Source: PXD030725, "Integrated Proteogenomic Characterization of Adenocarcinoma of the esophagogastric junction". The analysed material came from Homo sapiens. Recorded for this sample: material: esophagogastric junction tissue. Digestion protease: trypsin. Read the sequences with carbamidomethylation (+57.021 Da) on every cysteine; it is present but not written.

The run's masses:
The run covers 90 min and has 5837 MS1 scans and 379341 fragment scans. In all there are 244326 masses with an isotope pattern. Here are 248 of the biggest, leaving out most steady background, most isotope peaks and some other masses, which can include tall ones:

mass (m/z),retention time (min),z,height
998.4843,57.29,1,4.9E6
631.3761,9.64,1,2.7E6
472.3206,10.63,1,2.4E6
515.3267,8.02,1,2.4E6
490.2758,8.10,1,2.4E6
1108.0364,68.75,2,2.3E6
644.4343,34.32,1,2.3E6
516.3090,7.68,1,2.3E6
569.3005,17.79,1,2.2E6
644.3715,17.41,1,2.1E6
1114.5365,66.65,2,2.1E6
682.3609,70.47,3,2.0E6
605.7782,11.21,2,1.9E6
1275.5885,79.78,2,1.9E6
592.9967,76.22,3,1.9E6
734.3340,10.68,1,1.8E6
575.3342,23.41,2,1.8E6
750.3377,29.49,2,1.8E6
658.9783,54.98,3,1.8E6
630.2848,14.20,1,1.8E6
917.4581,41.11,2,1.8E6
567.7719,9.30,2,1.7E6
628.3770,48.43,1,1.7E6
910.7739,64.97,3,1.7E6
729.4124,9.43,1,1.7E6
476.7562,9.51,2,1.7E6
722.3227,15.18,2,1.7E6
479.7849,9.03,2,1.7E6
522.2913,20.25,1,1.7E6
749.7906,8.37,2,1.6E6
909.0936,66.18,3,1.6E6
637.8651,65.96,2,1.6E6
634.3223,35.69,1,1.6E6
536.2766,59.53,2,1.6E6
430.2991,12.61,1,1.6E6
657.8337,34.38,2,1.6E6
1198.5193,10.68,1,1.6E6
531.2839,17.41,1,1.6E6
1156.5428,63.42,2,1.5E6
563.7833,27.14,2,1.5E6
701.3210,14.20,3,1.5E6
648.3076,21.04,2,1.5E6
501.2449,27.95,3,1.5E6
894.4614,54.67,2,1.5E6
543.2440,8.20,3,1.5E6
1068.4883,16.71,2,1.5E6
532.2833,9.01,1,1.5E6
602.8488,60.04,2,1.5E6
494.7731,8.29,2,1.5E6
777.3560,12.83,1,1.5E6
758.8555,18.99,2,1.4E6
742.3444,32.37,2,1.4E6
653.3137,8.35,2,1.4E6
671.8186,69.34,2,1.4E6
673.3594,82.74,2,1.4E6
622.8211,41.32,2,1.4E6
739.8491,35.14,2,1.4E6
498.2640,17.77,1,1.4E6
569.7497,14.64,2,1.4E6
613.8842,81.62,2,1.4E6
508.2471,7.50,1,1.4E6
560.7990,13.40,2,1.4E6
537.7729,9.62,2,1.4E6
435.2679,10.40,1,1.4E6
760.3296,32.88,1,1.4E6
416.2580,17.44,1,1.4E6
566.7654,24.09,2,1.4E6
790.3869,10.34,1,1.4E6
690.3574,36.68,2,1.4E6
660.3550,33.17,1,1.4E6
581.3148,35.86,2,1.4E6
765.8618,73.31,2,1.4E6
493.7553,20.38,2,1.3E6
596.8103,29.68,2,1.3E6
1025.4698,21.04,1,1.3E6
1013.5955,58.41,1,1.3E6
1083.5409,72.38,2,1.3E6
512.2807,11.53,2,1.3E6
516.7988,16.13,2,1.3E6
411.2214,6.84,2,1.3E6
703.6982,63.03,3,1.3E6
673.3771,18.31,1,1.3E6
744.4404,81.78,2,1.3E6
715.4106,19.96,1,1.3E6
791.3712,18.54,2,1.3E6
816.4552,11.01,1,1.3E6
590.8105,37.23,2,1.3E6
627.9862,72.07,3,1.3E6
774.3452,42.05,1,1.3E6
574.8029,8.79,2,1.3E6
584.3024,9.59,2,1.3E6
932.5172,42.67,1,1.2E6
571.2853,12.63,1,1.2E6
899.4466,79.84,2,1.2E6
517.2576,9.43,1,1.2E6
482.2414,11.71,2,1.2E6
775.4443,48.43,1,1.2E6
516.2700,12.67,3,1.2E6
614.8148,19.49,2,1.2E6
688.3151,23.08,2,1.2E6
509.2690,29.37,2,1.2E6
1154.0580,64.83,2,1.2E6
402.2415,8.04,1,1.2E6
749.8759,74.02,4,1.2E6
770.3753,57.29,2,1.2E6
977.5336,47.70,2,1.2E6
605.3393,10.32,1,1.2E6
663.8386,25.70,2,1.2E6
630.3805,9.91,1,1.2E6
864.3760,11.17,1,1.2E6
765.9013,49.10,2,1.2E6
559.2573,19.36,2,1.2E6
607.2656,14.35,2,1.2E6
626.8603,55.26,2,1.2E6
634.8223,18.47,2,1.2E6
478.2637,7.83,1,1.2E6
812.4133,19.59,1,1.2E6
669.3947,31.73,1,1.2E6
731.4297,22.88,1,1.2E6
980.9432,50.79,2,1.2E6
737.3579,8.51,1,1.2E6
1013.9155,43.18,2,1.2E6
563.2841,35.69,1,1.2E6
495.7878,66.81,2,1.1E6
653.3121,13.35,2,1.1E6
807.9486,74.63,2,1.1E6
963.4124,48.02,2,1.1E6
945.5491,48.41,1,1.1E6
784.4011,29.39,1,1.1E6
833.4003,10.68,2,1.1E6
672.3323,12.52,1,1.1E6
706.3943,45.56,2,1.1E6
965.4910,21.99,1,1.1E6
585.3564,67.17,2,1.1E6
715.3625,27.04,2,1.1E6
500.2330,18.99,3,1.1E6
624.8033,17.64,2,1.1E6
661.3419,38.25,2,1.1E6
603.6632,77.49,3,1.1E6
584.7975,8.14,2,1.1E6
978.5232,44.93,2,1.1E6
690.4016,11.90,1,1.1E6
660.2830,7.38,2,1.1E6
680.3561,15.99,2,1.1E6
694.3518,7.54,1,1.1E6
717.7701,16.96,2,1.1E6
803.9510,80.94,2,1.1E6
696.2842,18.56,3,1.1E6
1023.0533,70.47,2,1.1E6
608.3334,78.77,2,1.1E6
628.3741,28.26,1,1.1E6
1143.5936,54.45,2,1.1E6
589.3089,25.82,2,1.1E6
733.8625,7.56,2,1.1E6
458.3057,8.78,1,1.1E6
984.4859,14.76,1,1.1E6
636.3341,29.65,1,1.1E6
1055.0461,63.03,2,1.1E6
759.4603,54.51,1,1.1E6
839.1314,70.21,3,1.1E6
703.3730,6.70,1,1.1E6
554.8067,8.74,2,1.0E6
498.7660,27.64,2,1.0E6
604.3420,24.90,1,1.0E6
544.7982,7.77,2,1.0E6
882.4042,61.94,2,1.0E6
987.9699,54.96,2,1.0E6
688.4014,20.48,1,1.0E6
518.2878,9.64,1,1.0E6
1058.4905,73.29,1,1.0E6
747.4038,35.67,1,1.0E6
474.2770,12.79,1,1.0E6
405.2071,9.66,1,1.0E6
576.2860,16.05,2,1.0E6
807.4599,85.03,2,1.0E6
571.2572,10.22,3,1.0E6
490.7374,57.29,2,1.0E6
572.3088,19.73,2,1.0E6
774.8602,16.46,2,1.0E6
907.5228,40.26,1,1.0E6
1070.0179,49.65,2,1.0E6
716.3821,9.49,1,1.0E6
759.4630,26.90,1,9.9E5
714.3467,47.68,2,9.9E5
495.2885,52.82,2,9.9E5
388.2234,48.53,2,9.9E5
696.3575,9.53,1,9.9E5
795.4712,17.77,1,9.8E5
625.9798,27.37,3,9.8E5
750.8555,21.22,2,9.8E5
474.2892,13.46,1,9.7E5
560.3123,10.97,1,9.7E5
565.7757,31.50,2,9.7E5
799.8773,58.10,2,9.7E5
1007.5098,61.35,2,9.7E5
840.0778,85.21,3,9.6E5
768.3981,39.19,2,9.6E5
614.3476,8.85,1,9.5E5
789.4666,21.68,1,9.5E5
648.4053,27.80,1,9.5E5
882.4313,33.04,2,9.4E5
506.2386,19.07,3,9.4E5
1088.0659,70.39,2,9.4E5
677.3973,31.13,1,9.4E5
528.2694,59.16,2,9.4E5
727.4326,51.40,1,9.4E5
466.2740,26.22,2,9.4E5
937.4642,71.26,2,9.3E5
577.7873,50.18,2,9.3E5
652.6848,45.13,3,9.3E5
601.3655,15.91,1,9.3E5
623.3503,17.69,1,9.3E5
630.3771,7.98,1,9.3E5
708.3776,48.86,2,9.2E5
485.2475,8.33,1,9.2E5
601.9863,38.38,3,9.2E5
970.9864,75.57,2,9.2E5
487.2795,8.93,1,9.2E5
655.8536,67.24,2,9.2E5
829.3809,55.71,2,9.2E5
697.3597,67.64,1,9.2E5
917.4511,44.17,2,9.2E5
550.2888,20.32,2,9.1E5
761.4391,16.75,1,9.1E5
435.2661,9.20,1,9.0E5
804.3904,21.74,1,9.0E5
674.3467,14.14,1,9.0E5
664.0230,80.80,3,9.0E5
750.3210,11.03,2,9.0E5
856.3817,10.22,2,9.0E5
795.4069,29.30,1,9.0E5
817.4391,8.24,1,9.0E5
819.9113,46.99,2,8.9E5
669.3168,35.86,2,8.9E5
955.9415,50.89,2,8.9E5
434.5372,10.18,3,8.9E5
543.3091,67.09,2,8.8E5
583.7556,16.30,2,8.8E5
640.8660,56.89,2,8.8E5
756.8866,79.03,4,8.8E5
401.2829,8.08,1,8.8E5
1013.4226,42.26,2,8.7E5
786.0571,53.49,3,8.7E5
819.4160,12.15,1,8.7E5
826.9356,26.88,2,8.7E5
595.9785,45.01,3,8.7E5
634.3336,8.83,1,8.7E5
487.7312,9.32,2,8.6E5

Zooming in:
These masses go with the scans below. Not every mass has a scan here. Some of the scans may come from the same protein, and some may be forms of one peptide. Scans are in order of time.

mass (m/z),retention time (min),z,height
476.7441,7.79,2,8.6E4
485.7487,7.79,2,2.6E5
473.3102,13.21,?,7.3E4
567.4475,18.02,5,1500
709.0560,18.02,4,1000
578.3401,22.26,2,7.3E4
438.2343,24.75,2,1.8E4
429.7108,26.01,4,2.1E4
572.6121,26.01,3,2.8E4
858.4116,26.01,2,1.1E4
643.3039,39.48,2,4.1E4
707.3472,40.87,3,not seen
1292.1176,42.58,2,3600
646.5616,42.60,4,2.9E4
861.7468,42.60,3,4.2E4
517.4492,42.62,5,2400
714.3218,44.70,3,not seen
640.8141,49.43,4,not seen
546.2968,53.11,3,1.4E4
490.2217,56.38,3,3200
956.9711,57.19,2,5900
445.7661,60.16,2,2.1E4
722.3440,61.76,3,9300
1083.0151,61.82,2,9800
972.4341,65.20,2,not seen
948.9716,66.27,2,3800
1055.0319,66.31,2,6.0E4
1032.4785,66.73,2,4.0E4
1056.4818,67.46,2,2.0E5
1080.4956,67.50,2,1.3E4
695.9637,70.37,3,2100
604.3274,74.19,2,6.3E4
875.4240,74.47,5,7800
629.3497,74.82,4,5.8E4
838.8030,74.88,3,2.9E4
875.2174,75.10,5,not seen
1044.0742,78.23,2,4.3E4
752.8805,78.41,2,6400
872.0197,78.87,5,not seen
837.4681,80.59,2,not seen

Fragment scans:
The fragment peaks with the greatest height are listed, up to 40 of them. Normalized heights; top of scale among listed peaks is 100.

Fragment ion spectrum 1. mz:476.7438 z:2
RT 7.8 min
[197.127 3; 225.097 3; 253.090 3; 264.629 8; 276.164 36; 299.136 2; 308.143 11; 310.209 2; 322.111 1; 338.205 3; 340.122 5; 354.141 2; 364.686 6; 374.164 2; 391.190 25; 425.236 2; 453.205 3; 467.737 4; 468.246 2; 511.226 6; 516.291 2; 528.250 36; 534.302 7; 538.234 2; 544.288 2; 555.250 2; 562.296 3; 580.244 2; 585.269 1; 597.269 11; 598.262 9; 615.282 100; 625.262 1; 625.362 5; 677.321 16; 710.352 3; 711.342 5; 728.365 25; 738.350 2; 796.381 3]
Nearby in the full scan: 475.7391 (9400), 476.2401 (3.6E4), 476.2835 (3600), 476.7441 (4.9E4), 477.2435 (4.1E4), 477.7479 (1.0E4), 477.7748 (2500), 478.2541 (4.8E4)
Explained peaks: 276.164 (y2+) | 391.190 (y3+) | 528.250 (y4+) | 264.629 (y4++) | 615.282 (y5+) | 308.143 (y5++) | 728.365 (y6+) | 364.686 (y6++) | 338.205 (b3+) | 425.236 (b4+) | 562.296 (b5+) | 677.321 (b6+) | 374.164 (y3-NH3+) | 511.226 (y4-NH3+) | 597.269 (y5-H2O+) | 299.136 (y5-H2O++) | 710.352 (y6-H2O+) | 711.342 (y6-NH3+) | 544.288 (b5-H2O+) | 197.127 (a2+) | 310.209 (a3+) | 534.302 (a5+) | 467.737 (parent-H2O++) | 225.097 (internal-SH) | 253.090 (internal-HD) | 322.111 (internal-SHD-H2O) | 340.122 (internal-SHD) | 354.141 (internal-HDT) | 453.205 (internal-ISHD)
ID: [-18.0106]-EIISHDTR
Conf.: more likely than not, 75%

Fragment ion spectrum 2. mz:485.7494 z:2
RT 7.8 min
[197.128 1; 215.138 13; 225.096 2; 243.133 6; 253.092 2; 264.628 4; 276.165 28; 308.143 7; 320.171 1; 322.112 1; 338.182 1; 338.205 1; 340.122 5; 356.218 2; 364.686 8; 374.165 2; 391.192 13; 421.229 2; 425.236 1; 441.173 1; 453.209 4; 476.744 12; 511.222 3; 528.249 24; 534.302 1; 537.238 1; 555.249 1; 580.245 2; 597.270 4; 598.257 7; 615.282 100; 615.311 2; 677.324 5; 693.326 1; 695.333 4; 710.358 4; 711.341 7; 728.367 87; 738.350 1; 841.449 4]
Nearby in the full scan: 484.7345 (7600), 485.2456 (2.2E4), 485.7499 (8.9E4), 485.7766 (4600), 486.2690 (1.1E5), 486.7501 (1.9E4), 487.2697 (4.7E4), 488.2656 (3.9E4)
Explained peaks: 276.165 (y2+) | 391.192 (y3+) | 528.249 (y4+) | 264.628 (y4++) | 615.282 (y5+) | 308.143 (y5++) | 728.367 (y6+) | 364.686 (y6++) | 841.449 (y7+) | 421.229 (y7++) | 243.133 (b2+) | 356.218 (b3+) | 695.333 (b6+) | 374.165 (y3-NH3+) | 511.222 (y4-NH3+) | 597.270 (y5-H2O+) | 598.257 (y5-NH3+) | 710.358 (y6-H2O+) | 711.341 (y6-NH3+) | 338.205 (b3-H2O+) | 425.236 (b4-H2O+) | 677.324 (b6-H2O+) | 215.138 (a2+) | 476.744 (parent-H2O++) | 225.096 (internal-SH) | 253.092 (internal-HD) | 320.171 (internal-ISH-H2O) | 322.112 (internal-SHD-H2O) | 338.182 (internal-ISH) | 340.122 (internal-SHD) | 441.173 (internal-SHDT) | 453.209 (internal-ISHD)
ID: EIISHDTR
Conf.: almost certain, 99%

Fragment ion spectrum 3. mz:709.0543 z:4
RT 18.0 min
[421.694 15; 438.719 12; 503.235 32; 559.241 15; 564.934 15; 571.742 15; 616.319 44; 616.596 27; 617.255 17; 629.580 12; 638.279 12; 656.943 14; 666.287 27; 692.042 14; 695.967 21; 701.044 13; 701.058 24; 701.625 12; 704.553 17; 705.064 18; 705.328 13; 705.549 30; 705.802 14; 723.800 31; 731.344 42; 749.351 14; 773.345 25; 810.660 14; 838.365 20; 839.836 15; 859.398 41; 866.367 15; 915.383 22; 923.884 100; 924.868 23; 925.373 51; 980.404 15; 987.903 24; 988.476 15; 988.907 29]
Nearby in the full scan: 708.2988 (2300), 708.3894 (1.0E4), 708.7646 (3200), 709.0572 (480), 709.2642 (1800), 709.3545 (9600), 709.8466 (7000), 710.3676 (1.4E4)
Explained peaks: 666.287 (y10++) | 723.800 (y11++) | 773.345 (y12++) | 866.367 (y14++) | 923.884 (y15++) | 987.903 (y16++) | 701.625 (y17+++) | 503.235 (b4+) | 616.319 (b5+) | 731.344 (b6+) | 859.398 (b7+) | 617.255 (y4-H2O+) | 421.694 (b7-NH3++) | 571.742 (b10-NH3++) | 704.553 (parent-H2O++++)
ID: HHVELDQQN[+0.9840]GEVDGHTICQHCYR
Conf.: highly likely, 85%

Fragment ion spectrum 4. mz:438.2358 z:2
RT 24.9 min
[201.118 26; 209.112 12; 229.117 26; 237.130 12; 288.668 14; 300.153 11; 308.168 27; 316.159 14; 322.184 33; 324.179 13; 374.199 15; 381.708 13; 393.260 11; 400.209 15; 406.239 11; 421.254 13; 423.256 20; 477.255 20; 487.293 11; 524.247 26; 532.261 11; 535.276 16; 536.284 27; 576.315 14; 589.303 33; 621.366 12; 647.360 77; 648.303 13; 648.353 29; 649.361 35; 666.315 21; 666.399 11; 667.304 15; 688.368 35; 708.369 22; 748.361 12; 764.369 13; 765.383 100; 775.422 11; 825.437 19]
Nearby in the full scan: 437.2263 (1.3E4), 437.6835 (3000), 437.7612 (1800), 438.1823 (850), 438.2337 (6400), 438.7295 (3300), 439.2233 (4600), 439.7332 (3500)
Explained peaks: 477.255 (y4+) | 576.315 (y5+) | 288.668 (y5++) | 647.360 (y6+) | 324.179 (y6++) | 229.117 (b2+) | 300.153 (b3+) | 536.284 (b5+) | 649.361 (b6+) | 322.184 (y3-H2O+) | 621.366 (a6+) | 308.168 (internal-AVH) | 421.254 (internal-LAVH)
ID: DLAVHIAH
Conf.: almost certain, 98%

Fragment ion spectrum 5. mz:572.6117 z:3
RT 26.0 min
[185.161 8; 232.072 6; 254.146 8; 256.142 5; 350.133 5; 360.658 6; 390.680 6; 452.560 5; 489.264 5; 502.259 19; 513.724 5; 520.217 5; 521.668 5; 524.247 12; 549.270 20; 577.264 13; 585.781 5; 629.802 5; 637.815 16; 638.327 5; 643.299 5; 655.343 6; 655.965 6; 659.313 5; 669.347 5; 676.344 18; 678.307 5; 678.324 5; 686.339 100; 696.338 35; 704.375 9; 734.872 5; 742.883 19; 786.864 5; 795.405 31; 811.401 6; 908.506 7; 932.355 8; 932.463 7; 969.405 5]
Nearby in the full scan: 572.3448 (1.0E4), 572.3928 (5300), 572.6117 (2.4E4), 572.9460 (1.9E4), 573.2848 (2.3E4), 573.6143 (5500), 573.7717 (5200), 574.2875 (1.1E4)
Explained peaks: 502.259 (y4+) | 696.338 (y6+) | 795.405 (y7+) | 932.463 (y8+) | 524.247 (y9++) | 637.815 (y11++) | 686.339 (y12++) | 742.883 (y13++) | 232.072 (b2+) | 678.324 (y6-H2O+)
ID: ACLPNLDHVGHPTER
Conf.: almost certain, 99%

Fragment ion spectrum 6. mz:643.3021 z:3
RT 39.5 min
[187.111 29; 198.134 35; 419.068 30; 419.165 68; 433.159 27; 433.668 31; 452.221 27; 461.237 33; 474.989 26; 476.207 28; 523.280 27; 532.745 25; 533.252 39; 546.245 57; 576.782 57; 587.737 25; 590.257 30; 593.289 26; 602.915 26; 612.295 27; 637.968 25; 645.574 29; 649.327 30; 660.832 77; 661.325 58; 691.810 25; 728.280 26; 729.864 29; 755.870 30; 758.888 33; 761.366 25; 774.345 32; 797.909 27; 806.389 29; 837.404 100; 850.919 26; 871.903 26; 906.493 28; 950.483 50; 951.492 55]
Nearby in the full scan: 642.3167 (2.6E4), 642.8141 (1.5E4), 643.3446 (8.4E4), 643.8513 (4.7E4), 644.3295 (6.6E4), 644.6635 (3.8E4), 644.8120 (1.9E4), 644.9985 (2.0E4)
Explained peaks: 837.404 (y7+) | 950.483 (y8+) | 433.159 (b7++) | 546.245 (b9++) | 523.280 (y9-H2O++) | 951.492 (y8+ iso1)
ID: DDHTVCHLLFANQTEK
Conf.: more likely than not, 75%

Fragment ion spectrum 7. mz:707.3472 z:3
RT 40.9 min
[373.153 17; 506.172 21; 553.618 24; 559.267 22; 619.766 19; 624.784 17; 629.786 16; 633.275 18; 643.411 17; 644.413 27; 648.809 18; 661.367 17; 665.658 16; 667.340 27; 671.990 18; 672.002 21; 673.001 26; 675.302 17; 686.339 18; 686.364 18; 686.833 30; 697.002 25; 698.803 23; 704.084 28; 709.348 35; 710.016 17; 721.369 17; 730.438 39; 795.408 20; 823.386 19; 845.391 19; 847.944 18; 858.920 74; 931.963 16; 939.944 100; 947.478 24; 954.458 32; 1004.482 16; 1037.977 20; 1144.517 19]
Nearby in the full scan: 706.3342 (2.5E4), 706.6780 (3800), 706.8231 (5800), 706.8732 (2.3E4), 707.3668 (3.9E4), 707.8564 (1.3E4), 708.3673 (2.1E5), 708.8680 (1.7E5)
Explained peaks: 795.408 (y7+) | 686.339 (y12++) | 939.944 (y16++)
ID: IQYACLPNLDHVGHPTER
Conf.: about even, 40%

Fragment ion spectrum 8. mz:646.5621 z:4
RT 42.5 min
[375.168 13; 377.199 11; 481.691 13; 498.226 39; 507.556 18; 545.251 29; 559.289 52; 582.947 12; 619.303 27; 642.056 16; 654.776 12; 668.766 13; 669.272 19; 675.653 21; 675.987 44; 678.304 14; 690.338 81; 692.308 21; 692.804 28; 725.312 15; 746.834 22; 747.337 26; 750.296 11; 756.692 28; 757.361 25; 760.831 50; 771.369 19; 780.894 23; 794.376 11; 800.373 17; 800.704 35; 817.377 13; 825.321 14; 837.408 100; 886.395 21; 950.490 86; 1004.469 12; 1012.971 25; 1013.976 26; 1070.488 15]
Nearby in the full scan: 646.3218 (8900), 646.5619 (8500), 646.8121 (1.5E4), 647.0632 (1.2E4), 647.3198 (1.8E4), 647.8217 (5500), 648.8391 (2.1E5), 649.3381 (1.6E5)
Explained peaks: 377.199 (y3+) | 619.303 (y5+) | 690.338 (y6+) | 837.408 (y7+) | 950.490 (y8+) | 780.894 (y13++) | 1012.971 (y17++) | 675.653 (y17+++) | 1070.488 (y18++) | 756.692 (y19+++) | 800.373 (y20+++) | 559.289 (b5+) | 771.369 (b7+) | 886.395 (b8+) | 692.308 (b12++) | 760.831 (b13++) | 507.556 (b13+++) | 817.377 (b14++) | 545.251 (b14+++) | 582.947 (b15+++) | 1004.469 (y17-NH3++) | 642.056 (parent-H2O++++) | 375.168 (internal-MKD) | 675.987 (y17+++ iso1) | 692.804 (b12++ iso1) | 800.704 (y20+++ iso1)
ID: AIMKDPDDHTVCHLLFANQTEK
Conf.: almost certain, 99%

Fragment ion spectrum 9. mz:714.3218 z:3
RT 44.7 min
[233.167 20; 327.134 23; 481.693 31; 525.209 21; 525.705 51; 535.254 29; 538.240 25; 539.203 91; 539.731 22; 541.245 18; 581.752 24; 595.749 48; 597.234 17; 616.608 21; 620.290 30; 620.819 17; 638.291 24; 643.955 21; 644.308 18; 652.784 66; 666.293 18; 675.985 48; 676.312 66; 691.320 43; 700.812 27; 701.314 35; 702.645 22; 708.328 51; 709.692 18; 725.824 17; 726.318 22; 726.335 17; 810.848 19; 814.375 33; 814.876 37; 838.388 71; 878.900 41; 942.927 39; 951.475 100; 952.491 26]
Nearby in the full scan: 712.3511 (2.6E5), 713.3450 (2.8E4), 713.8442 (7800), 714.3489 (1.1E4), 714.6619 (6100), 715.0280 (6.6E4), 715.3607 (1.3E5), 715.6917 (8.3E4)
Explained peaks: 620.290 (y5+) | 691.320 (y6+) | 838.388 (y7+) | 951.475 (y8+) | 675.985 (y17+++) | 539.203 (b9++) | 595.749 (b10++) | 725.824 (b12++) | 708.328 (parent-H2O+++)
ID: DPDDHTVCHLLFAN[+0.9840]QTEK
Conf.: about even, 60%
Other possibilities: DPDDHTVCHLLFANQ[+0.9840]TEK, less likely, 25%
Localization is not certain.

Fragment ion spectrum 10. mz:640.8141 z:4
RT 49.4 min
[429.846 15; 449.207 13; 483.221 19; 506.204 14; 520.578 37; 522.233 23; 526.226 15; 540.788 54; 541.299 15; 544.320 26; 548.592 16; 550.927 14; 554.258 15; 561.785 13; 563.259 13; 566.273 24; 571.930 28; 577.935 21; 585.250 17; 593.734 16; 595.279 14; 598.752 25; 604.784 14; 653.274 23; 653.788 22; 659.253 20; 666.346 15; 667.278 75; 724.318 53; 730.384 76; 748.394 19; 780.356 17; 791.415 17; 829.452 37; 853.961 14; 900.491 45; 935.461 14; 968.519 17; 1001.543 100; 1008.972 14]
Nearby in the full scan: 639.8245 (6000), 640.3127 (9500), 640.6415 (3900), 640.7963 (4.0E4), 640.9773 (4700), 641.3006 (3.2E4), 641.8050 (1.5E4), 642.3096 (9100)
Explained peaks: 544.320 (y4+) | 730.384 (y6+) | 829.452 (y7+) | 900.491 (y8+) | 1001.543 (y9+) | 659.253 (b5+) | 506.204 (b8++) | 598.752 (b10++) | 667.278 (b11++) | 780.356 (b13++) | 520.578 (b13+++) | 554.258 (b14+++) | 577.935 (b15+++) | 1008.972 (b18++)
ID: FDHMQQHSGQHLITAVADHLFK
Conf.: highly likely, 90%

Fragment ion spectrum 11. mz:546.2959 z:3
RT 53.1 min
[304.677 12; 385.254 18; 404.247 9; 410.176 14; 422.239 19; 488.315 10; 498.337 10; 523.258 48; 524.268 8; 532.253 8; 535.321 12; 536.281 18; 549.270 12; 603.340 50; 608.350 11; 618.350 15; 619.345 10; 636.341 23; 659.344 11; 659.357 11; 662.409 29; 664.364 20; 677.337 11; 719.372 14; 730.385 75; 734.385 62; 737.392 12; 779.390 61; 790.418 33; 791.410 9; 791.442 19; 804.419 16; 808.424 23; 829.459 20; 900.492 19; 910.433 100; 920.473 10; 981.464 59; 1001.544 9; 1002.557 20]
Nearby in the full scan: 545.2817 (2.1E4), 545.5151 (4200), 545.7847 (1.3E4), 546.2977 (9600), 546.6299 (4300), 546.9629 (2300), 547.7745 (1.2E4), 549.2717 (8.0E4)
Compared with scan 10, this peptide measures about 923.36 Da lighter. Recurring here: that scan's y6+, y7+, y8+ and y9+.
Explained peaks: 659.357 (y5+) | 730.385 (y6+) | 829.459 (y7+) | 900.492 (y8+) | 1001.544 (y9+) | 410.176 (b4+) | 523.258 (b5+) | 636.341 (b6+) | 737.392 (b7+) | 808.424 (b8+) | 719.372 (b7-H2O+) | 790.418 (b8-H2O+) | 791.410 (b8-NH3+) | 608.350 (a6+)
ID: SGQHLITAVADHLFK
Conf.: almost certain, 99%

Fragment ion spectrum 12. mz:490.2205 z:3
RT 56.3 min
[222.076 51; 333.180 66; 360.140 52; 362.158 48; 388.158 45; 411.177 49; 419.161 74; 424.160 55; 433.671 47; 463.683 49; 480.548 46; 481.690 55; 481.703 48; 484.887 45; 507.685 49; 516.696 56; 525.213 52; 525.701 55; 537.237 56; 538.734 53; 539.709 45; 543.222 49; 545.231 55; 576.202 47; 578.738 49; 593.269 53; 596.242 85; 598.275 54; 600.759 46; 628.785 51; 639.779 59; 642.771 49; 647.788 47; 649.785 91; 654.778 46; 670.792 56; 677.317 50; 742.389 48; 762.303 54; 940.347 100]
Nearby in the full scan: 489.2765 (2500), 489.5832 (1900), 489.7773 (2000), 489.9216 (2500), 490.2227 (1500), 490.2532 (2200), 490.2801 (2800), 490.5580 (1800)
Explained peaks: 628.785 (y10++) | 677.317 (y11++) | 940.347 (b8+) | 762.303 (b7-H2O+)
ID: DPDDHTVCHLLF
Conf.: more likely than not, 65%

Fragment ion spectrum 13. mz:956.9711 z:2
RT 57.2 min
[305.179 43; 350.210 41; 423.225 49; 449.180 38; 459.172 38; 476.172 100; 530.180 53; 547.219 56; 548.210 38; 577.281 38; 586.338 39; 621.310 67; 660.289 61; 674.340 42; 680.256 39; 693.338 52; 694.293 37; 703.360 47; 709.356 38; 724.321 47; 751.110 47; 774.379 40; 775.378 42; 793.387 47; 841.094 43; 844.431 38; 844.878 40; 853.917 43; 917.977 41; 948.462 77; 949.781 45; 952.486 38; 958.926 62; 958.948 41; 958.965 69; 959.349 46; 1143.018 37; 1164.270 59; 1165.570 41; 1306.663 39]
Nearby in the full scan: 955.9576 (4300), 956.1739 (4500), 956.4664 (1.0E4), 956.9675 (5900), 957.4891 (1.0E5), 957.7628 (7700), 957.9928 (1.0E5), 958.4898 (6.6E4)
Explained peaks: 305.179 (y3+) | 621.310 (y6+) | 476.172 (b4+) | 547.219 (b5+) | 660.289 (b6+) | 774.379 (y14-H2O++) | 530.180 (b5-NH3+)
ID: M[+15.9949]EAQALLQDYISTQSAK
Conf.: highly likely, 90%

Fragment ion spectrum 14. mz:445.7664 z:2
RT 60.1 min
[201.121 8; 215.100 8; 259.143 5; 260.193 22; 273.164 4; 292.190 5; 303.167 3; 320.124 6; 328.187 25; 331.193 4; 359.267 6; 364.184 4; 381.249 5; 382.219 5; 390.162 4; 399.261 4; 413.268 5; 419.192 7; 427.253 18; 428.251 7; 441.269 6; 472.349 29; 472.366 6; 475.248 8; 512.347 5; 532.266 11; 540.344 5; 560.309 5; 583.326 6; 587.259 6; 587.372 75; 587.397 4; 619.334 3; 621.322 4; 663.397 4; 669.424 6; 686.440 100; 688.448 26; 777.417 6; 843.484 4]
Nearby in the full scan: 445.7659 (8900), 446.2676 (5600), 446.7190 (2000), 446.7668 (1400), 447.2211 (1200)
Explained peaks: 260.193 (y2+) | 359.267 (y3+) | 472.349 (y4+) | 587.372 (y5+) | 686.440 (y6+) | 419.192 (b4+) | 669.424 (y6-NH3+) | 215.100 (internal-VD) | 328.187 (internal-VDL) | 427.253 (internal-VDLV) | 441.269 (internal-DLVI)
ID: GFVDLVIK
Conf.: almost certain, 99%

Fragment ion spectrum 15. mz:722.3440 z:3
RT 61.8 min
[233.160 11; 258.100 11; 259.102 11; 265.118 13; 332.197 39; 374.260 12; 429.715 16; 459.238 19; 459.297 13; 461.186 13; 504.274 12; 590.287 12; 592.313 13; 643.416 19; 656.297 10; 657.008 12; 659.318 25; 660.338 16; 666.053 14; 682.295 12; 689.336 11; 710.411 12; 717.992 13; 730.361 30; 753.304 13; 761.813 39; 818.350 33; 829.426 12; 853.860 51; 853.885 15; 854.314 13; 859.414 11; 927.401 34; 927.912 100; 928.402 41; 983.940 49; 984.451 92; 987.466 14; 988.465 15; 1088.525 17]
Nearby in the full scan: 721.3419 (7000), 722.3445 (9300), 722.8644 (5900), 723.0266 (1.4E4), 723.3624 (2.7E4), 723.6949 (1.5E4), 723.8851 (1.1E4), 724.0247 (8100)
Explained peaks: 459.238 (y3+) | 659.318 (y5+) | 730.361 (y6+) | 429.715 (y7++) | 987.466 (y8+) | 1088.525 (y9+) | 761.813 (y12++) | 818.350 (y13++) | 853.860 (y14++) | 927.401 (y15++) | 983.940 (y16++) | 656.297 (y16+++) | 459.297 (b4+) | 643.416 (b6+) | 753.304 (y12-NH3++) | 332.197 (internal-LFA) | 988.465 (y8+ iso1)
ID: VVLFALCCNTEQAAEHFR
Conf.: almost certain, 99%

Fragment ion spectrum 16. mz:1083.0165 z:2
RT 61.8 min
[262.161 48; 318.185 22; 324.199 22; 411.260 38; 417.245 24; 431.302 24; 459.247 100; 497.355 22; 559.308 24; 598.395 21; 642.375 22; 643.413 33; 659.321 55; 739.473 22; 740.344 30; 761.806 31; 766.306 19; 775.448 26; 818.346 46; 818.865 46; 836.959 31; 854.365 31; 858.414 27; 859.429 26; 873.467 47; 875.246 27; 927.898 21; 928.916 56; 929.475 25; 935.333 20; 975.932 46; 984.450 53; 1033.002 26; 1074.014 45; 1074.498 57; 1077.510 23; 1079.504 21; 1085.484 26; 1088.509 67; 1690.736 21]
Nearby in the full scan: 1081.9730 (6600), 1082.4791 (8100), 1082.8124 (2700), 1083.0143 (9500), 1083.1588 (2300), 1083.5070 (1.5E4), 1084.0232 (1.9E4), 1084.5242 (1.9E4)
Same neutral mass as scan 15, in a different charge state and at about the same time. The peaks in common include scan 15's b6+, y3+, y5+, y9+, y12++ and y13++.
Explained peaks: 459.247 (y3+) | 659.321 (y5+) | 858.414 (y7+) | 1088.509 (y9+) | 761.806 (y12++) | 818.346 (y13++) | 643.413 (b6+) | 1077.510 (b9+) | 1074.014 (parent-H2O++) | 1074.498 (parent-NH3++)
ID: VVLFALCCNTEQAAEHFR
Conf.: highly likely, 90%

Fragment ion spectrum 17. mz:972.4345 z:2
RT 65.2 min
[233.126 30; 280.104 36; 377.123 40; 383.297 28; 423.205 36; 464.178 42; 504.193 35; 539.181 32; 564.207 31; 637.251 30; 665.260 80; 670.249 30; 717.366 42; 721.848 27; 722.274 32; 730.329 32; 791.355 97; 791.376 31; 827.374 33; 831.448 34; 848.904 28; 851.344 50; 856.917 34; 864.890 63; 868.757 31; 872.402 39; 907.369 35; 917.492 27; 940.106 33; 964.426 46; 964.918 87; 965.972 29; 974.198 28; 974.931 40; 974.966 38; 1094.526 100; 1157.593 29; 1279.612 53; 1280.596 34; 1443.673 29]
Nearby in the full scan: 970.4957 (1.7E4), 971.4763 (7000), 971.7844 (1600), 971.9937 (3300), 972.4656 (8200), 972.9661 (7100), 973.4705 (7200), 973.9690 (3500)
Explained peaks: 791.376 (y6+) | 1094.526 (y9+) | 1279.612 (y11+) | 721.848 (y12++) | 872.402 (y14++) | 665.260 (b5+) | 722.274 (b6+) | 907.369 (b8+) | 464.178 (internal-DYGQ)
ID: EAWDYGQGFVNEEMIR
Conf.: more likely than not, 65%

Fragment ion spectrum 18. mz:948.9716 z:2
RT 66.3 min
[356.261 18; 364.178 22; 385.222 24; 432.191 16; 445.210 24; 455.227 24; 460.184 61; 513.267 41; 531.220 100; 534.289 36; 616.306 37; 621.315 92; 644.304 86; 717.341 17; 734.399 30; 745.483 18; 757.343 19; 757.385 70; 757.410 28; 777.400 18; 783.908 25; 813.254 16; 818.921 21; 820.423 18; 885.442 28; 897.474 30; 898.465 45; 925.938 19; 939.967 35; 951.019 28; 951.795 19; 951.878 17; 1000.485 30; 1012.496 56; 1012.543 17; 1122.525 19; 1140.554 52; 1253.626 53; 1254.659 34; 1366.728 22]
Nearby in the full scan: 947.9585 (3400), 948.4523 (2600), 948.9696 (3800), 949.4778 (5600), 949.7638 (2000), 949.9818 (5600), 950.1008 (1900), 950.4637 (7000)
Compared with scan 13, the neutral mass is about 16.00 Da lighter. The peaks in common include scan 13's y6+. Shifted by that mass: that scan's b4+ to 460.184, b5+ to 531.220, b6+ to 644.304.
Explained peaks: 534.289 (y5+) | 621.315 (y6+) | 734.399 (y7+) | 897.474 (y8+) | 1012.496 (y9+) | 1140.554 (y10+) | 1253.626 (y11+) | 1366.728 (y12+) | 818.921 (y15++) | 460.184 (b4+) | 531.220 (b5+) | 644.304 (b6+) | 757.385 (b7+) | 885.442 (b8+) | 1000.485 (b9+) | 1122.525 (y10-H2O+) | 432.191 (a4+) | 616.306 (a6+) | 939.967 (parent-H2O++)
ID: MEAQALLQDYISTQSAK
Conf.: almost certain, 99%

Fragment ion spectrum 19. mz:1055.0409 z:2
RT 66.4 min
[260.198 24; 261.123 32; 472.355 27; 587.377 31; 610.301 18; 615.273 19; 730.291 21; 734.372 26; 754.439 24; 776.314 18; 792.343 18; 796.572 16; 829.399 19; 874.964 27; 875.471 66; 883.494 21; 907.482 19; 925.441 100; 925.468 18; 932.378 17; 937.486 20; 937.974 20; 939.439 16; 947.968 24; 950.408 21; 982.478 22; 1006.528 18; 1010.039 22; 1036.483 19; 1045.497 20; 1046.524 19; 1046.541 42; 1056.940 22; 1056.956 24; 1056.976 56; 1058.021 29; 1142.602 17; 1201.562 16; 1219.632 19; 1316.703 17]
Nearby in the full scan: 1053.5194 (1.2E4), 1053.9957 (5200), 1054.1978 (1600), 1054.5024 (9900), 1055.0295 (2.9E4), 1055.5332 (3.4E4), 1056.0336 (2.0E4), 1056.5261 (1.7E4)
Explained peaks: 260.198 (y2+) | 472.355 (y4+) | 587.377 (y5+) | 1006.528 (y18++) | 261.123 (b2+) | 925.441 (b17++) | 1046.524 (parent-NH3++)
ID: PYTPISSDDDKGFVDLVIK
Conf.: about even, 50%

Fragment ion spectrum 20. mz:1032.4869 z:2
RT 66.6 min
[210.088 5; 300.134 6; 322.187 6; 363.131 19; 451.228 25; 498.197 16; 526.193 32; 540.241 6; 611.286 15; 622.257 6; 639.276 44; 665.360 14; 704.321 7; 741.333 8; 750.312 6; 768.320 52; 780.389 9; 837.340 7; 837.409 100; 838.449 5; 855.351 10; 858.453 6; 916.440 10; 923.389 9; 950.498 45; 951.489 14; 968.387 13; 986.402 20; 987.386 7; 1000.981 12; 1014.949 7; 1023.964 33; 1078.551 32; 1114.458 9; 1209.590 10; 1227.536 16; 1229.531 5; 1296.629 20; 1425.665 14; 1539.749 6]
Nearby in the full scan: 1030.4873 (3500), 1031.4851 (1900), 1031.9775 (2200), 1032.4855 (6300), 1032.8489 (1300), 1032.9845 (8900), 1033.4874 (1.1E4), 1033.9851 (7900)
Explained peaks: 322.187 (y2+) | 451.228 (y3+) | 665.360 (y5+) | 780.389 (y6+) | 837.409 (y7+) | 950.498 (y8+) | 1078.551 (y9+) | 1209.590 (y10+) | 1296.629 (y11+) | 1425.665 (y12+) | 363.131 (b3+) | 526.193 (b4+) | 639.276 (b5+) | 768.320 (b6+) | 855.351 (b7+) | 986.402 (b8+) | 1114.458 (b9+) | 1227.536 (b10+) | 704.321 (y12-H2O++) | 622.257 (b5-NH3+) | 750.312 (b6-H2O+) | 837.340 (b7-H2O+) | 968.387 (b8-H2O+) | 611.286 (a5+) | 1023.964 (parent-NH3++)
ID: M[+15.9949]SQYLESMQIGDTIEFR
Conf.: highly likely, 90%

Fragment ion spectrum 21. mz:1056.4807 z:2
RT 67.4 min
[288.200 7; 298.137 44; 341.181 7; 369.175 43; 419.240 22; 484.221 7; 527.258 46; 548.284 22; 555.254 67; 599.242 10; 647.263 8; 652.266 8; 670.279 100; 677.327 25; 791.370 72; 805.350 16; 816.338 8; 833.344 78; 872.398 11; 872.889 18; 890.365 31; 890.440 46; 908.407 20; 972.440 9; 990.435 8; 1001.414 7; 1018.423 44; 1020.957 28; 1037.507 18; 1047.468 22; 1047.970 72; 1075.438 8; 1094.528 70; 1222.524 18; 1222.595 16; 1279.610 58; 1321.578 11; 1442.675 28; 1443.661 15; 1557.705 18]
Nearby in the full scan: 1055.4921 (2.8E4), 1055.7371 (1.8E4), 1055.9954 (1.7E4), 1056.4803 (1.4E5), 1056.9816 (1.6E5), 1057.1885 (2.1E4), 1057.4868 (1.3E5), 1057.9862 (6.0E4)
Explained peaks: 288.200 (y2+) | 419.240 (y3+) | 548.284 (y4+) | 677.327 (y5+) | 791.370 (y6+) | 890.440 (y7+) | 1037.507 (y8+) | 1094.528 (y9+) | 1222.595 (y10+) | 1279.610 (y11+) | 1442.675 (y12+) | 1557.705 (y13+) | 872.398 (y14++) | 972.440 (y16++) | 1020.957 (y17++) | 298.137 (b3+) | 369.175 (b4+) | 555.254 (b5+) | 670.279 (b6+) | 833.344 (b7+) | 890.365 (b8+) | 1018.423 (b9+) | 1075.438 (b10+) | 1222.524 (b11+) | 1321.578 (b12+) | 652.266 (b6-H2O+) | 1001.414 (b9-NH3+) | 341.181 (a4+) | 527.258 (a5+) | 805.350 (a7+) | 990.435 (a9+) | 1047.468 (parent-H2O++) | 1047.970 (parent-NH3++) | 484.221 (internal-PEAW) | 599.242 (internal-PEAWD)
ID: APEAWDYGQGFVNEEMIR
Conf.: almost certain, 99%

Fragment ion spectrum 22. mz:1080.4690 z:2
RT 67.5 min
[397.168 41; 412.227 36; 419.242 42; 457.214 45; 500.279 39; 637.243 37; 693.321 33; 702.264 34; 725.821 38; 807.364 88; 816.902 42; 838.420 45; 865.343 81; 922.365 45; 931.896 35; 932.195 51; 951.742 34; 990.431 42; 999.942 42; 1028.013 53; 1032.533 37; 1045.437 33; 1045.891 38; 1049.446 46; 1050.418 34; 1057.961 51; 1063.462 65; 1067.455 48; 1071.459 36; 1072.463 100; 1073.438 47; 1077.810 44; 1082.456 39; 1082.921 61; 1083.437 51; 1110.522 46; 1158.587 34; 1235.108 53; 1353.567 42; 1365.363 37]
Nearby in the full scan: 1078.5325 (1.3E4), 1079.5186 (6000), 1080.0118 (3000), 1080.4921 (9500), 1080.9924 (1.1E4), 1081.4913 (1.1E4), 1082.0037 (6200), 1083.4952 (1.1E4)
Explained peaks: 693.321 (y5+) | 807.364 (y6+) | 1110.522 (y9+) | 931.896 (y15++) | 702.264 (b6+) | 865.343 (b7+) | 922.365 (b8+) | 1050.418 (b9+) | 1353.567 (b12+) | 500.279 (y4-CH4SO+) | 1071.459 (parent-H2O++)
ID: APEAW[+31.9898]DYGQGFVNEEM[+15.9949]IR
Conf.: less likely, 35%

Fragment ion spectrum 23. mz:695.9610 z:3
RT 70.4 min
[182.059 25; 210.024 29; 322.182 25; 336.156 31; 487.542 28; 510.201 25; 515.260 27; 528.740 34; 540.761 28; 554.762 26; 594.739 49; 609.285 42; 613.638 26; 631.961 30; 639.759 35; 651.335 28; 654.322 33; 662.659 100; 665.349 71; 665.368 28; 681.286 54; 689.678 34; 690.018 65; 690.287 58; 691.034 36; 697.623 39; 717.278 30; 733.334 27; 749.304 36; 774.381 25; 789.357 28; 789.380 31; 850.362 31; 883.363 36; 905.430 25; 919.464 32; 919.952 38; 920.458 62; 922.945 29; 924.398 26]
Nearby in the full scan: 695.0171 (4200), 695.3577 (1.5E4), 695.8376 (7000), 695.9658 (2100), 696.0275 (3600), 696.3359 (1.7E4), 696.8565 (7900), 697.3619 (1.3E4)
Explained peaks: 322.182 (y2+) | 665.368 (y5+) | 510.201 (b4+) | 690.287 (parent-NH3+++)
ID: MSQYLESMQIGDTIEFR with a calcium ion in place of two protons (+37.947 Da) (unlocalised)
Conf.: less likely, 25%

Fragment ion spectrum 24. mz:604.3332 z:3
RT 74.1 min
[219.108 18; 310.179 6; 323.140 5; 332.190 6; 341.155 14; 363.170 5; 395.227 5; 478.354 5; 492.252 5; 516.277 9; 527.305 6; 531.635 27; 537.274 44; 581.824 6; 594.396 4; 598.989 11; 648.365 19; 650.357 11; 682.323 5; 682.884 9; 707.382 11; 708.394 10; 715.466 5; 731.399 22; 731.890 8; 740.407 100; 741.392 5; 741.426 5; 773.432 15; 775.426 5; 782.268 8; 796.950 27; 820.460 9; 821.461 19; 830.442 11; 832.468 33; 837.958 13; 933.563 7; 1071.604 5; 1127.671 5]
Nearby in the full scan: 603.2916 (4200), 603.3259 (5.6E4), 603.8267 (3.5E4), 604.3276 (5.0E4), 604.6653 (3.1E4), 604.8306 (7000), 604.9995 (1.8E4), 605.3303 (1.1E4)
Explained peaks: 341.155 (y3+) | 537.274 (y5+) | 650.357 (y6+) | 707.382 (y7+) | 820.460 (y8+) | 933.563 (y9+) | 648.365 (y12++) | 740.407 (y14++) | 796.950 (y15++) | 531.635 (y15+++) | 832.468 (y16++) | 516.277 (b5+) | 741.392 (b7+) | 527.305 (y10-NH3++) | 682.884 (y13-H2O++) | 731.399 (y14-H2O++) | 731.890 (y14-NH3++) | 395.227 (internal-LPSP)
ID: FALPSPQHILGLPVGQH
Conf.: almost certain, 99%

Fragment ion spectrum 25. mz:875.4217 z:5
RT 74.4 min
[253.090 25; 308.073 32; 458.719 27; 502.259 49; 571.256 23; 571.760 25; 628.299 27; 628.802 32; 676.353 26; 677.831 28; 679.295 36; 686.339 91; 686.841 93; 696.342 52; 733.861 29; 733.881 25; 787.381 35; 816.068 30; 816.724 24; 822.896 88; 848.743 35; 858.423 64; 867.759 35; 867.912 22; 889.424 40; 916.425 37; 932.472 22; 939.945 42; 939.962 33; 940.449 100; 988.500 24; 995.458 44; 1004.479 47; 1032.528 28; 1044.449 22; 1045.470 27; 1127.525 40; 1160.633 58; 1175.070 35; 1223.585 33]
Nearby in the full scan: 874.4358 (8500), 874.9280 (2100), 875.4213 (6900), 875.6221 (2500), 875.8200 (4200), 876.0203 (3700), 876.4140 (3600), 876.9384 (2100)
Compared with scan 5, this peptide measures about 2657.26 Da heavier. Recurring here: that scan's y4+, y6+, y8+ and y12++.
Explained peaks: 502.259 (y4+) | 696.342 (y6+) | 932.472 (y8+) | 686.339 (y12++) | 822.896 (y14++) | 858.423 (y15++) | 939.945 (y16++) | 1004.479 (y17++) | 1175.070 (y20++) | 1223.585 (y21++) | 816.068 (y21+++) | 253.090 (b2+) | 1044.449 (b9+) | 571.256 (b10++) | 733.881 (b13++) | 628.802 (y11-H2O++) | 677.831 (y12-NH3++) | 995.458 (y17-H2O++) | 308.073 (internal-M[+15.9949]C) | 679.295 (internal-PPPEEE) | 571.760 (b10++ iso1) | 686.841 (y12++ iso1)
ID: DHLPPPEEEPLVLM[+15.9949]CGPPPMIQ[+0.9840]YACLPNLDHVGHPTER
Conf.: more likely than not, 70%
Other possibilities: DHLPPPEEEPLVLM[+15.9949]CGPPPMIQYACLPNLDHVGHPTER at M+1, less likely, 5%; DHLPPPEEEPLVLMCGP[+15.9949]PPMIQ[+0.9840]YACLPNLDHVGHPTER, less likely, 5%

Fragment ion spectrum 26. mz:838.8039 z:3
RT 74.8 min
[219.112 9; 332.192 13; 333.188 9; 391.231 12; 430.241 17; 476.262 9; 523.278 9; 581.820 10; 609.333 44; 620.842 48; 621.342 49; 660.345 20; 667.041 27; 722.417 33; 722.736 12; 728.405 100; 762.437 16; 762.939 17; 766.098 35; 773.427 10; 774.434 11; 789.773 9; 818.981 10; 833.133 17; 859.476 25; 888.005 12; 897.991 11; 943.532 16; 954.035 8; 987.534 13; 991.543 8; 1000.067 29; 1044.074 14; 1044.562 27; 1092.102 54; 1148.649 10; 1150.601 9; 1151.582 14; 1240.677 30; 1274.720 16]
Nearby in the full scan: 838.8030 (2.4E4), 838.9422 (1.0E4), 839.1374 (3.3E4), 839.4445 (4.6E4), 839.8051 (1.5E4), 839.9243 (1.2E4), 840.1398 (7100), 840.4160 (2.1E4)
Against scan 24, the neutral mass is about 703.41 Da heavier. Moved by the same mass, divided by the ion's charge: that scan's y3+ to 1044.562 (y9+ here), y5+ to 1240.677 (y11+ here), y12++ to 1000.067 (y18++ here), y14++ to 1092.102 (y20++ here), y15++ to 1148.649 (y21++ here).
Explained peaks: 333.188 (y3+) | 609.333 (y5+) | 722.417 (y6+) | 859.476 (y7+) | 430.241 (y7++) | 987.534 (y8+) | 1044.562 (y9+) | 1240.677 (y11+) | 620.842 (y11++) | 762.437 (y14++) | 818.981 (y15++) | 1000.067 (y18++) | 1092.102 (y20++) | 728.405 (y20+++) | 1148.649 (y21++) | 766.098 (y21+++) | 219.112 (b2+) | 332.192 (b3+) | 1274.720 (b12+) | 833.133 (parent-NH3+++) | 476.262 (internal-PQHI) | 660.345 (internal-PSPQHI) | 621.342 (y11++ iso1) | 762.939 (y14++ iso1)
ID: FALPSPQHILGLPVGQHIYLSAR
Conf.: almost certain, 99%

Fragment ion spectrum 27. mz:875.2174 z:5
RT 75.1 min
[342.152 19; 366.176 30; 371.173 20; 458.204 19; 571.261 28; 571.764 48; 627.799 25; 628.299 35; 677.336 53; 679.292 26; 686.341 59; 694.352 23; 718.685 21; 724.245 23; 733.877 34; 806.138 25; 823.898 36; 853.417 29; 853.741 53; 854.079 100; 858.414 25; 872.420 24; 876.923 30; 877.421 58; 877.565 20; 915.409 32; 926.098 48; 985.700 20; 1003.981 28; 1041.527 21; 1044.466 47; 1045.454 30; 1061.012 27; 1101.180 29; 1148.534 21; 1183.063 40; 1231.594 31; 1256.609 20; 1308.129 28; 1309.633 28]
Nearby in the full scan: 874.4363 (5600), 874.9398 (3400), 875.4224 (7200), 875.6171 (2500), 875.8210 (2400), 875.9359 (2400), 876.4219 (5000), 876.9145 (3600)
Explained peaks: 686.341 (y12++) | 858.414 (y15++) | 1003.981 (y17++) | 853.417 (y22+++) | 1308.129 (y23++) | 872.420 (y23+++) | 366.176 (b3+) | 915.409 (b8+) | 1044.466 (b9+) | 571.261 (b10++) | 627.799 (b11++) | 677.336 (b12++) | 733.877 (b13++) | 1256.609 (y11-H2O+) | 371.173 (internal-CLP) | 679.292 (internal-PPPEEE) | 628.299 (b11++ iso1)
ID: DHLPPPEEEPLVLMCGPPPM[+15.9949]IQYACLPNLDHVGHPTER
Conf.: more likely than not, 80%
Other possibilities: DHLPPPEEEPLVLM[+15.9949]CGPPPMIQYACLPNLDHVGHPTER, less likely, 10%
Localization is not certain.

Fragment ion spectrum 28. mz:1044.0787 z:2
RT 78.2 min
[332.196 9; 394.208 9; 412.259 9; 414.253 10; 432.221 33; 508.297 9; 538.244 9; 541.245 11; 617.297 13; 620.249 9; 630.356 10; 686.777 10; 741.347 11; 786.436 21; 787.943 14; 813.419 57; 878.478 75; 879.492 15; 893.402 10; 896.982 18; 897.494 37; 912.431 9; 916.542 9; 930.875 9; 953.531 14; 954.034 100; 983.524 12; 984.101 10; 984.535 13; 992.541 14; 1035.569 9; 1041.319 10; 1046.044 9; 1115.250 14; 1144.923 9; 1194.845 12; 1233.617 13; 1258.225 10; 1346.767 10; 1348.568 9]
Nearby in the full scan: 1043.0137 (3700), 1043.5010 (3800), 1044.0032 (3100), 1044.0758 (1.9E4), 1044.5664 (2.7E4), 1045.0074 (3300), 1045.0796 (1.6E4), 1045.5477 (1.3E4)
Relative to scan 24, this peptide measures about 276.17 Da heavier. Shifted by that mass, divided by the ion's charge: scan 24's y7+ to 983.524 (y9+ here), y12++ to 786.436 (y14++ here), y14++ to 878.478 (y16++ here).
Explained peaks: 432.221 (y3+) | 617.297 (y5+) | 813.419 (y7+) | 983.524 (y9+) | 1346.767 (y12+) | 786.436 (y14++) | 878.478 (y16++) | 332.196 (b3+) | 896.982 (b17++) | 953.531 (b18++) | 1035.569 (parent-NH3++) | 984.535 (y9+ iso1)
ID: FALPSPQHILGLPVGQHIY
Conf.: almost certain, 99%

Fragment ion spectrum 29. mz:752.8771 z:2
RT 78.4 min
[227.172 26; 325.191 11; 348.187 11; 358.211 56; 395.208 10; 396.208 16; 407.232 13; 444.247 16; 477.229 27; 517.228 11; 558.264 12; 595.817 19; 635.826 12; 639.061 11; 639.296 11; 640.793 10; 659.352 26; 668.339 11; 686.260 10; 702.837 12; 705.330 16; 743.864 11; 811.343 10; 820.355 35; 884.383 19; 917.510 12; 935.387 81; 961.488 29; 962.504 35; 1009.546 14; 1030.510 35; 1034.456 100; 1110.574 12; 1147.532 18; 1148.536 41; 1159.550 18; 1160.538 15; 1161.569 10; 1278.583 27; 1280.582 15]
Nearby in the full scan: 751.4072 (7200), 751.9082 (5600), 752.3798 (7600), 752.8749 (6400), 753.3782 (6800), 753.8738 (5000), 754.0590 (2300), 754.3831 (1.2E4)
Explained peaks: 395.208 (y3+) | 558.264 (y4+) | 705.330 (y5+) | 820.355 (y6+) | 935.387 (y7+) | 1034.456 (y8+) | 1147.532 (y9+) | 1278.583 (y10+) | 227.172 (b2+) | 358.211 (b3+) | 1110.574 (b9+) | 743.864 (parent-H2O++)
ID: LIMLVDDFYYGR
Conf.: almost certain, 99%

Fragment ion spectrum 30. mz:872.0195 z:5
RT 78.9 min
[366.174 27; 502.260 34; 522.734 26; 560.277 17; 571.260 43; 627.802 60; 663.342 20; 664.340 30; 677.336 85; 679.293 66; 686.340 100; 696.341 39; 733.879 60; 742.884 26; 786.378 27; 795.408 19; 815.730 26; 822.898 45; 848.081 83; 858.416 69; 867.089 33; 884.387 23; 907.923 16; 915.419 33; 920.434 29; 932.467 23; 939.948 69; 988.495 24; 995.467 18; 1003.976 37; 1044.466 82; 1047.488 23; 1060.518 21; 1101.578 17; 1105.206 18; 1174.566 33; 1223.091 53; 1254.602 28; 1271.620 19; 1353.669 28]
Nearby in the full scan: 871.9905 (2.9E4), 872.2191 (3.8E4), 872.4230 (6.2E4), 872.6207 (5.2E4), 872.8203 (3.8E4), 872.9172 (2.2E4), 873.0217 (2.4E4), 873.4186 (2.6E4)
Relative to scan 5, this peptide measures about 2640.25 Da heavier. The peaks in common include that scan's y4+, y6+, y7+, y8+, y12++ and y13++.
Explained peaks: 502.260 (y4+) | 696.341 (y6+) | 795.408 (y7+) | 932.467 (y8+) | 1047.488 (y9+) | 686.340 (y12++) | 742.884 (y13++) | 822.898 (y14++) | 858.416 (y15++) | 939.948 (y16++) | 1003.976 (y17++) | 1060.518 (y18++) | 1174.566 (y20++) | 1223.091 (y21++) | 815.730 (y21+++) | 1271.620 (y22++) | 848.081 (y22+++) | 867.089 (y23+++) | 920.434 (y24+++) | 366.174 (b3+) | 560.277 (b5+) | 786.378 (b7+) | 915.419 (b8+) | 1044.466 (b9+) | 522.734 (b9++) | 571.260 (b10++) | 1254.602 (b11+) | 627.802 (b11++) | 1353.669 (b12+) | 677.336 (b12++) | 733.879 (b13++) | 907.923 (b16++) | 995.467 (y17-NH3++) | 679.293 (internal-PPPEEE)
ID: DHLPPPEEEPLVLMCGPPPMIQYACLPNLDHVGHPTER
Conf.: almost certain, 99%

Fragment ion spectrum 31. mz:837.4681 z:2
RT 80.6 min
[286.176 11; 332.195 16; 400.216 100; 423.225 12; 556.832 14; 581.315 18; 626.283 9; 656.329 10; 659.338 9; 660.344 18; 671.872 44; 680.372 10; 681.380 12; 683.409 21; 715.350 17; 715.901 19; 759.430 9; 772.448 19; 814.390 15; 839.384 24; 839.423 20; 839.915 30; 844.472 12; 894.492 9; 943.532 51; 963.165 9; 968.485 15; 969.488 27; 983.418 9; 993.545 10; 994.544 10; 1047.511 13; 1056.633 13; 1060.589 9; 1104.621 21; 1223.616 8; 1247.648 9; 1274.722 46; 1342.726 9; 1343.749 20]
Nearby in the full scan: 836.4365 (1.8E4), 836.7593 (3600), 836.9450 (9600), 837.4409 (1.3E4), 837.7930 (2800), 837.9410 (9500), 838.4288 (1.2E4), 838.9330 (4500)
Against scan 24, the neutral mass is about 137.06 Da lighter. Shifted by that mass, divided by the ion's charge: that scan's y5+ to 400.216 (y4+ here), y8+ to 683.409 (y7+ here), y14++ to 671.872 (y13++ here).
Explained peaks: 400.216 (y4+) | 683.409 (y7+) | 1342.726 (y13+) | 671.872 (y13++) | 332.195 (b3+) | 1104.621 (b10+) | 581.315 (b11++) | 1274.722 (b12+) | 660.344 (internal-PSPQHI)
ID: FALPSPQHILGLPVGQ
Conf.: more likely than not, 65%

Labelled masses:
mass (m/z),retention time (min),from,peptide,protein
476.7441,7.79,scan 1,[-18.0106]-EIISHDTR (uncertain),"CYB5R3, if the peptide is right"
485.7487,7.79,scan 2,EIISHDTR,CYB5R3
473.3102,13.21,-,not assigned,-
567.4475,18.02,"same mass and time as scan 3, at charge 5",HHVELDQQN[+0.9840]GEVDGHTICQHCYR,POGZ
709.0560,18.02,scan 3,HHVELDQQN[+0.9840]GEVDGHTICQHCYR,POGZ
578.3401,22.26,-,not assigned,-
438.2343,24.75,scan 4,DLAVHIAH,AARSD1
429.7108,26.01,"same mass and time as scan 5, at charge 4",ACLPNLDHVGHPTER,CYB5R3
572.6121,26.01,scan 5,ACLPNLDHVGHPTER,CYB5R3
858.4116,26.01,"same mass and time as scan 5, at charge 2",ACLPNLDHVGHPTER,CYB5R3
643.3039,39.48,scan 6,DDHTVCHLLFANQTEK (uncertain),"CYB5R3, if the peptide is right"
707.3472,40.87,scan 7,IQYACLPNLDHVGHPTER (only a guess),"CYB5R3, if the peptide is right"
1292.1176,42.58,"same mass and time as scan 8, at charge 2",AIMKDPDDHTVCHLLFANQTEK,CYB5R3
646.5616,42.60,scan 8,AIMKDPDDHTVCHLLFANQTEK,CYB5R3
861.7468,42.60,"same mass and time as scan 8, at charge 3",AIMKDPDDHTVCHLLFANQTEK,CYB5R3
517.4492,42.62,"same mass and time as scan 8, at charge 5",AIMKDPDDHTVCHLLFANQTEK,CYB5R3
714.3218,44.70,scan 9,DPDDHTVCHLLFAN[+0.9840]QTEK (site uncertain),CYB5R3
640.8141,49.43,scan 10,FDHMQQHSGQHLITAVADHLFK,AARSD1
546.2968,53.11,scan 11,SGQHLITAVADHLFK,AARSD1
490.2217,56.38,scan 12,DPDDHTVCHLLF (uncertain),"CYB5R3, if the peptide is right"
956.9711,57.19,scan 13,M[+15.9949]EAQALLQDYISTQSAK,AARSD1
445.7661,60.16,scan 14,GFVDLVIK,CYB5R3
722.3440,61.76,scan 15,VVLFALCCNTEQAAEHFR,POGZ
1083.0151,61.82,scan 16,VVLFALCCNTEQAAEHFR,POGZ
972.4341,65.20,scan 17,EAWDYGQGFVNEEMIR (uncertain),"CYB5R3, if the peptide is right"
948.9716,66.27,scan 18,MEAQALLQDYISTQSAK,AARSD1
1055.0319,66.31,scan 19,PYTPISSDDDKGFVDLVIK (only a guess),"CYB5R3, if the peptide is right"
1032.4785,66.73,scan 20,M[+15.9949]SQYLESMQIGDTIEFR,CYB5R3
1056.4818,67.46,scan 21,APEAWDYGQGFVNEEMIR,CYB5R3
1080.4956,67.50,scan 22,APEAW[+31.9898]DYGQGFVNEEM[+15.9949]IR (only a guess),"CYB5R3, if the peptide is right"
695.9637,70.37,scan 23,MSQYLESMQIGDTIEFR with a calcium ion in place of two protons (+37.947 Da) (unlocalised) (only a guess),"CYB5R3, if the peptide is right"
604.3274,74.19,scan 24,FALPSPQHILGLPVGQH,CYB5R3
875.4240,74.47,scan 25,DHLPPPEEEPLVLM[+15.9949]CGPPPMIQ[+0.9840]YACLPNLDHVGHPTER (modification uncertain),CYB5R3
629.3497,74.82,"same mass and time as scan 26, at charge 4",FALPSPQHILGLPVGQHIYLSAR,CYB5R3
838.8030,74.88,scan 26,FALPSPQHILGLPVGQHIYLSAR,CYB5R3
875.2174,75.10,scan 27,DHLPPPEEEPLVLMCGPPPM[+15.9949]IQYACLPNLDHVGHPTER (site uncertain),CYB5R3
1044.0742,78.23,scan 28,FALPSPQHILGLPVGQHIY,CYB5R3
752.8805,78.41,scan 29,LIMLVDDFYYGR,POGZ
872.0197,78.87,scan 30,DHLPPPEEEPLVLMCGPPPMIQYACLPNLDHVGHPTER,CYB5R3
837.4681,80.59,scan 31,FALPSPQHILGLPVGQ (uncertain),"CYB5R3, if the peptide is right"

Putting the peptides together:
- Scans 2, 5, 8, 9, 14, 20, 21, 24, 25, 26, 27, 28 and 30: 11 peptides of NADH-cytochrome b5 reductase 3 (CYB5R3, P00387). These scans cover residues 51-58, 62-84, 104-111, 127-143, 193-214 and 242-297 of its 301 residues. Scans 1, 6, 7, 12, 17, 19, 22, 23 and 31 may belong here too.
- Scans 3, 15, 16 and 29: 3 peptides of Pogo transposable element with ZNF domain (POGZ, Q7Z3K3). These scans cover residues 465-476, 515-537 and 980-997 of its 1410 residues.
- Scans 4, 10, 11, 13 and 18: 4 peptides of Alanyl-tRNA editing protein Aarsd1 (AARSD1, Q9BTE6). These scans cover residues 103-124, 295-302 and 395-411 of its 412 residues.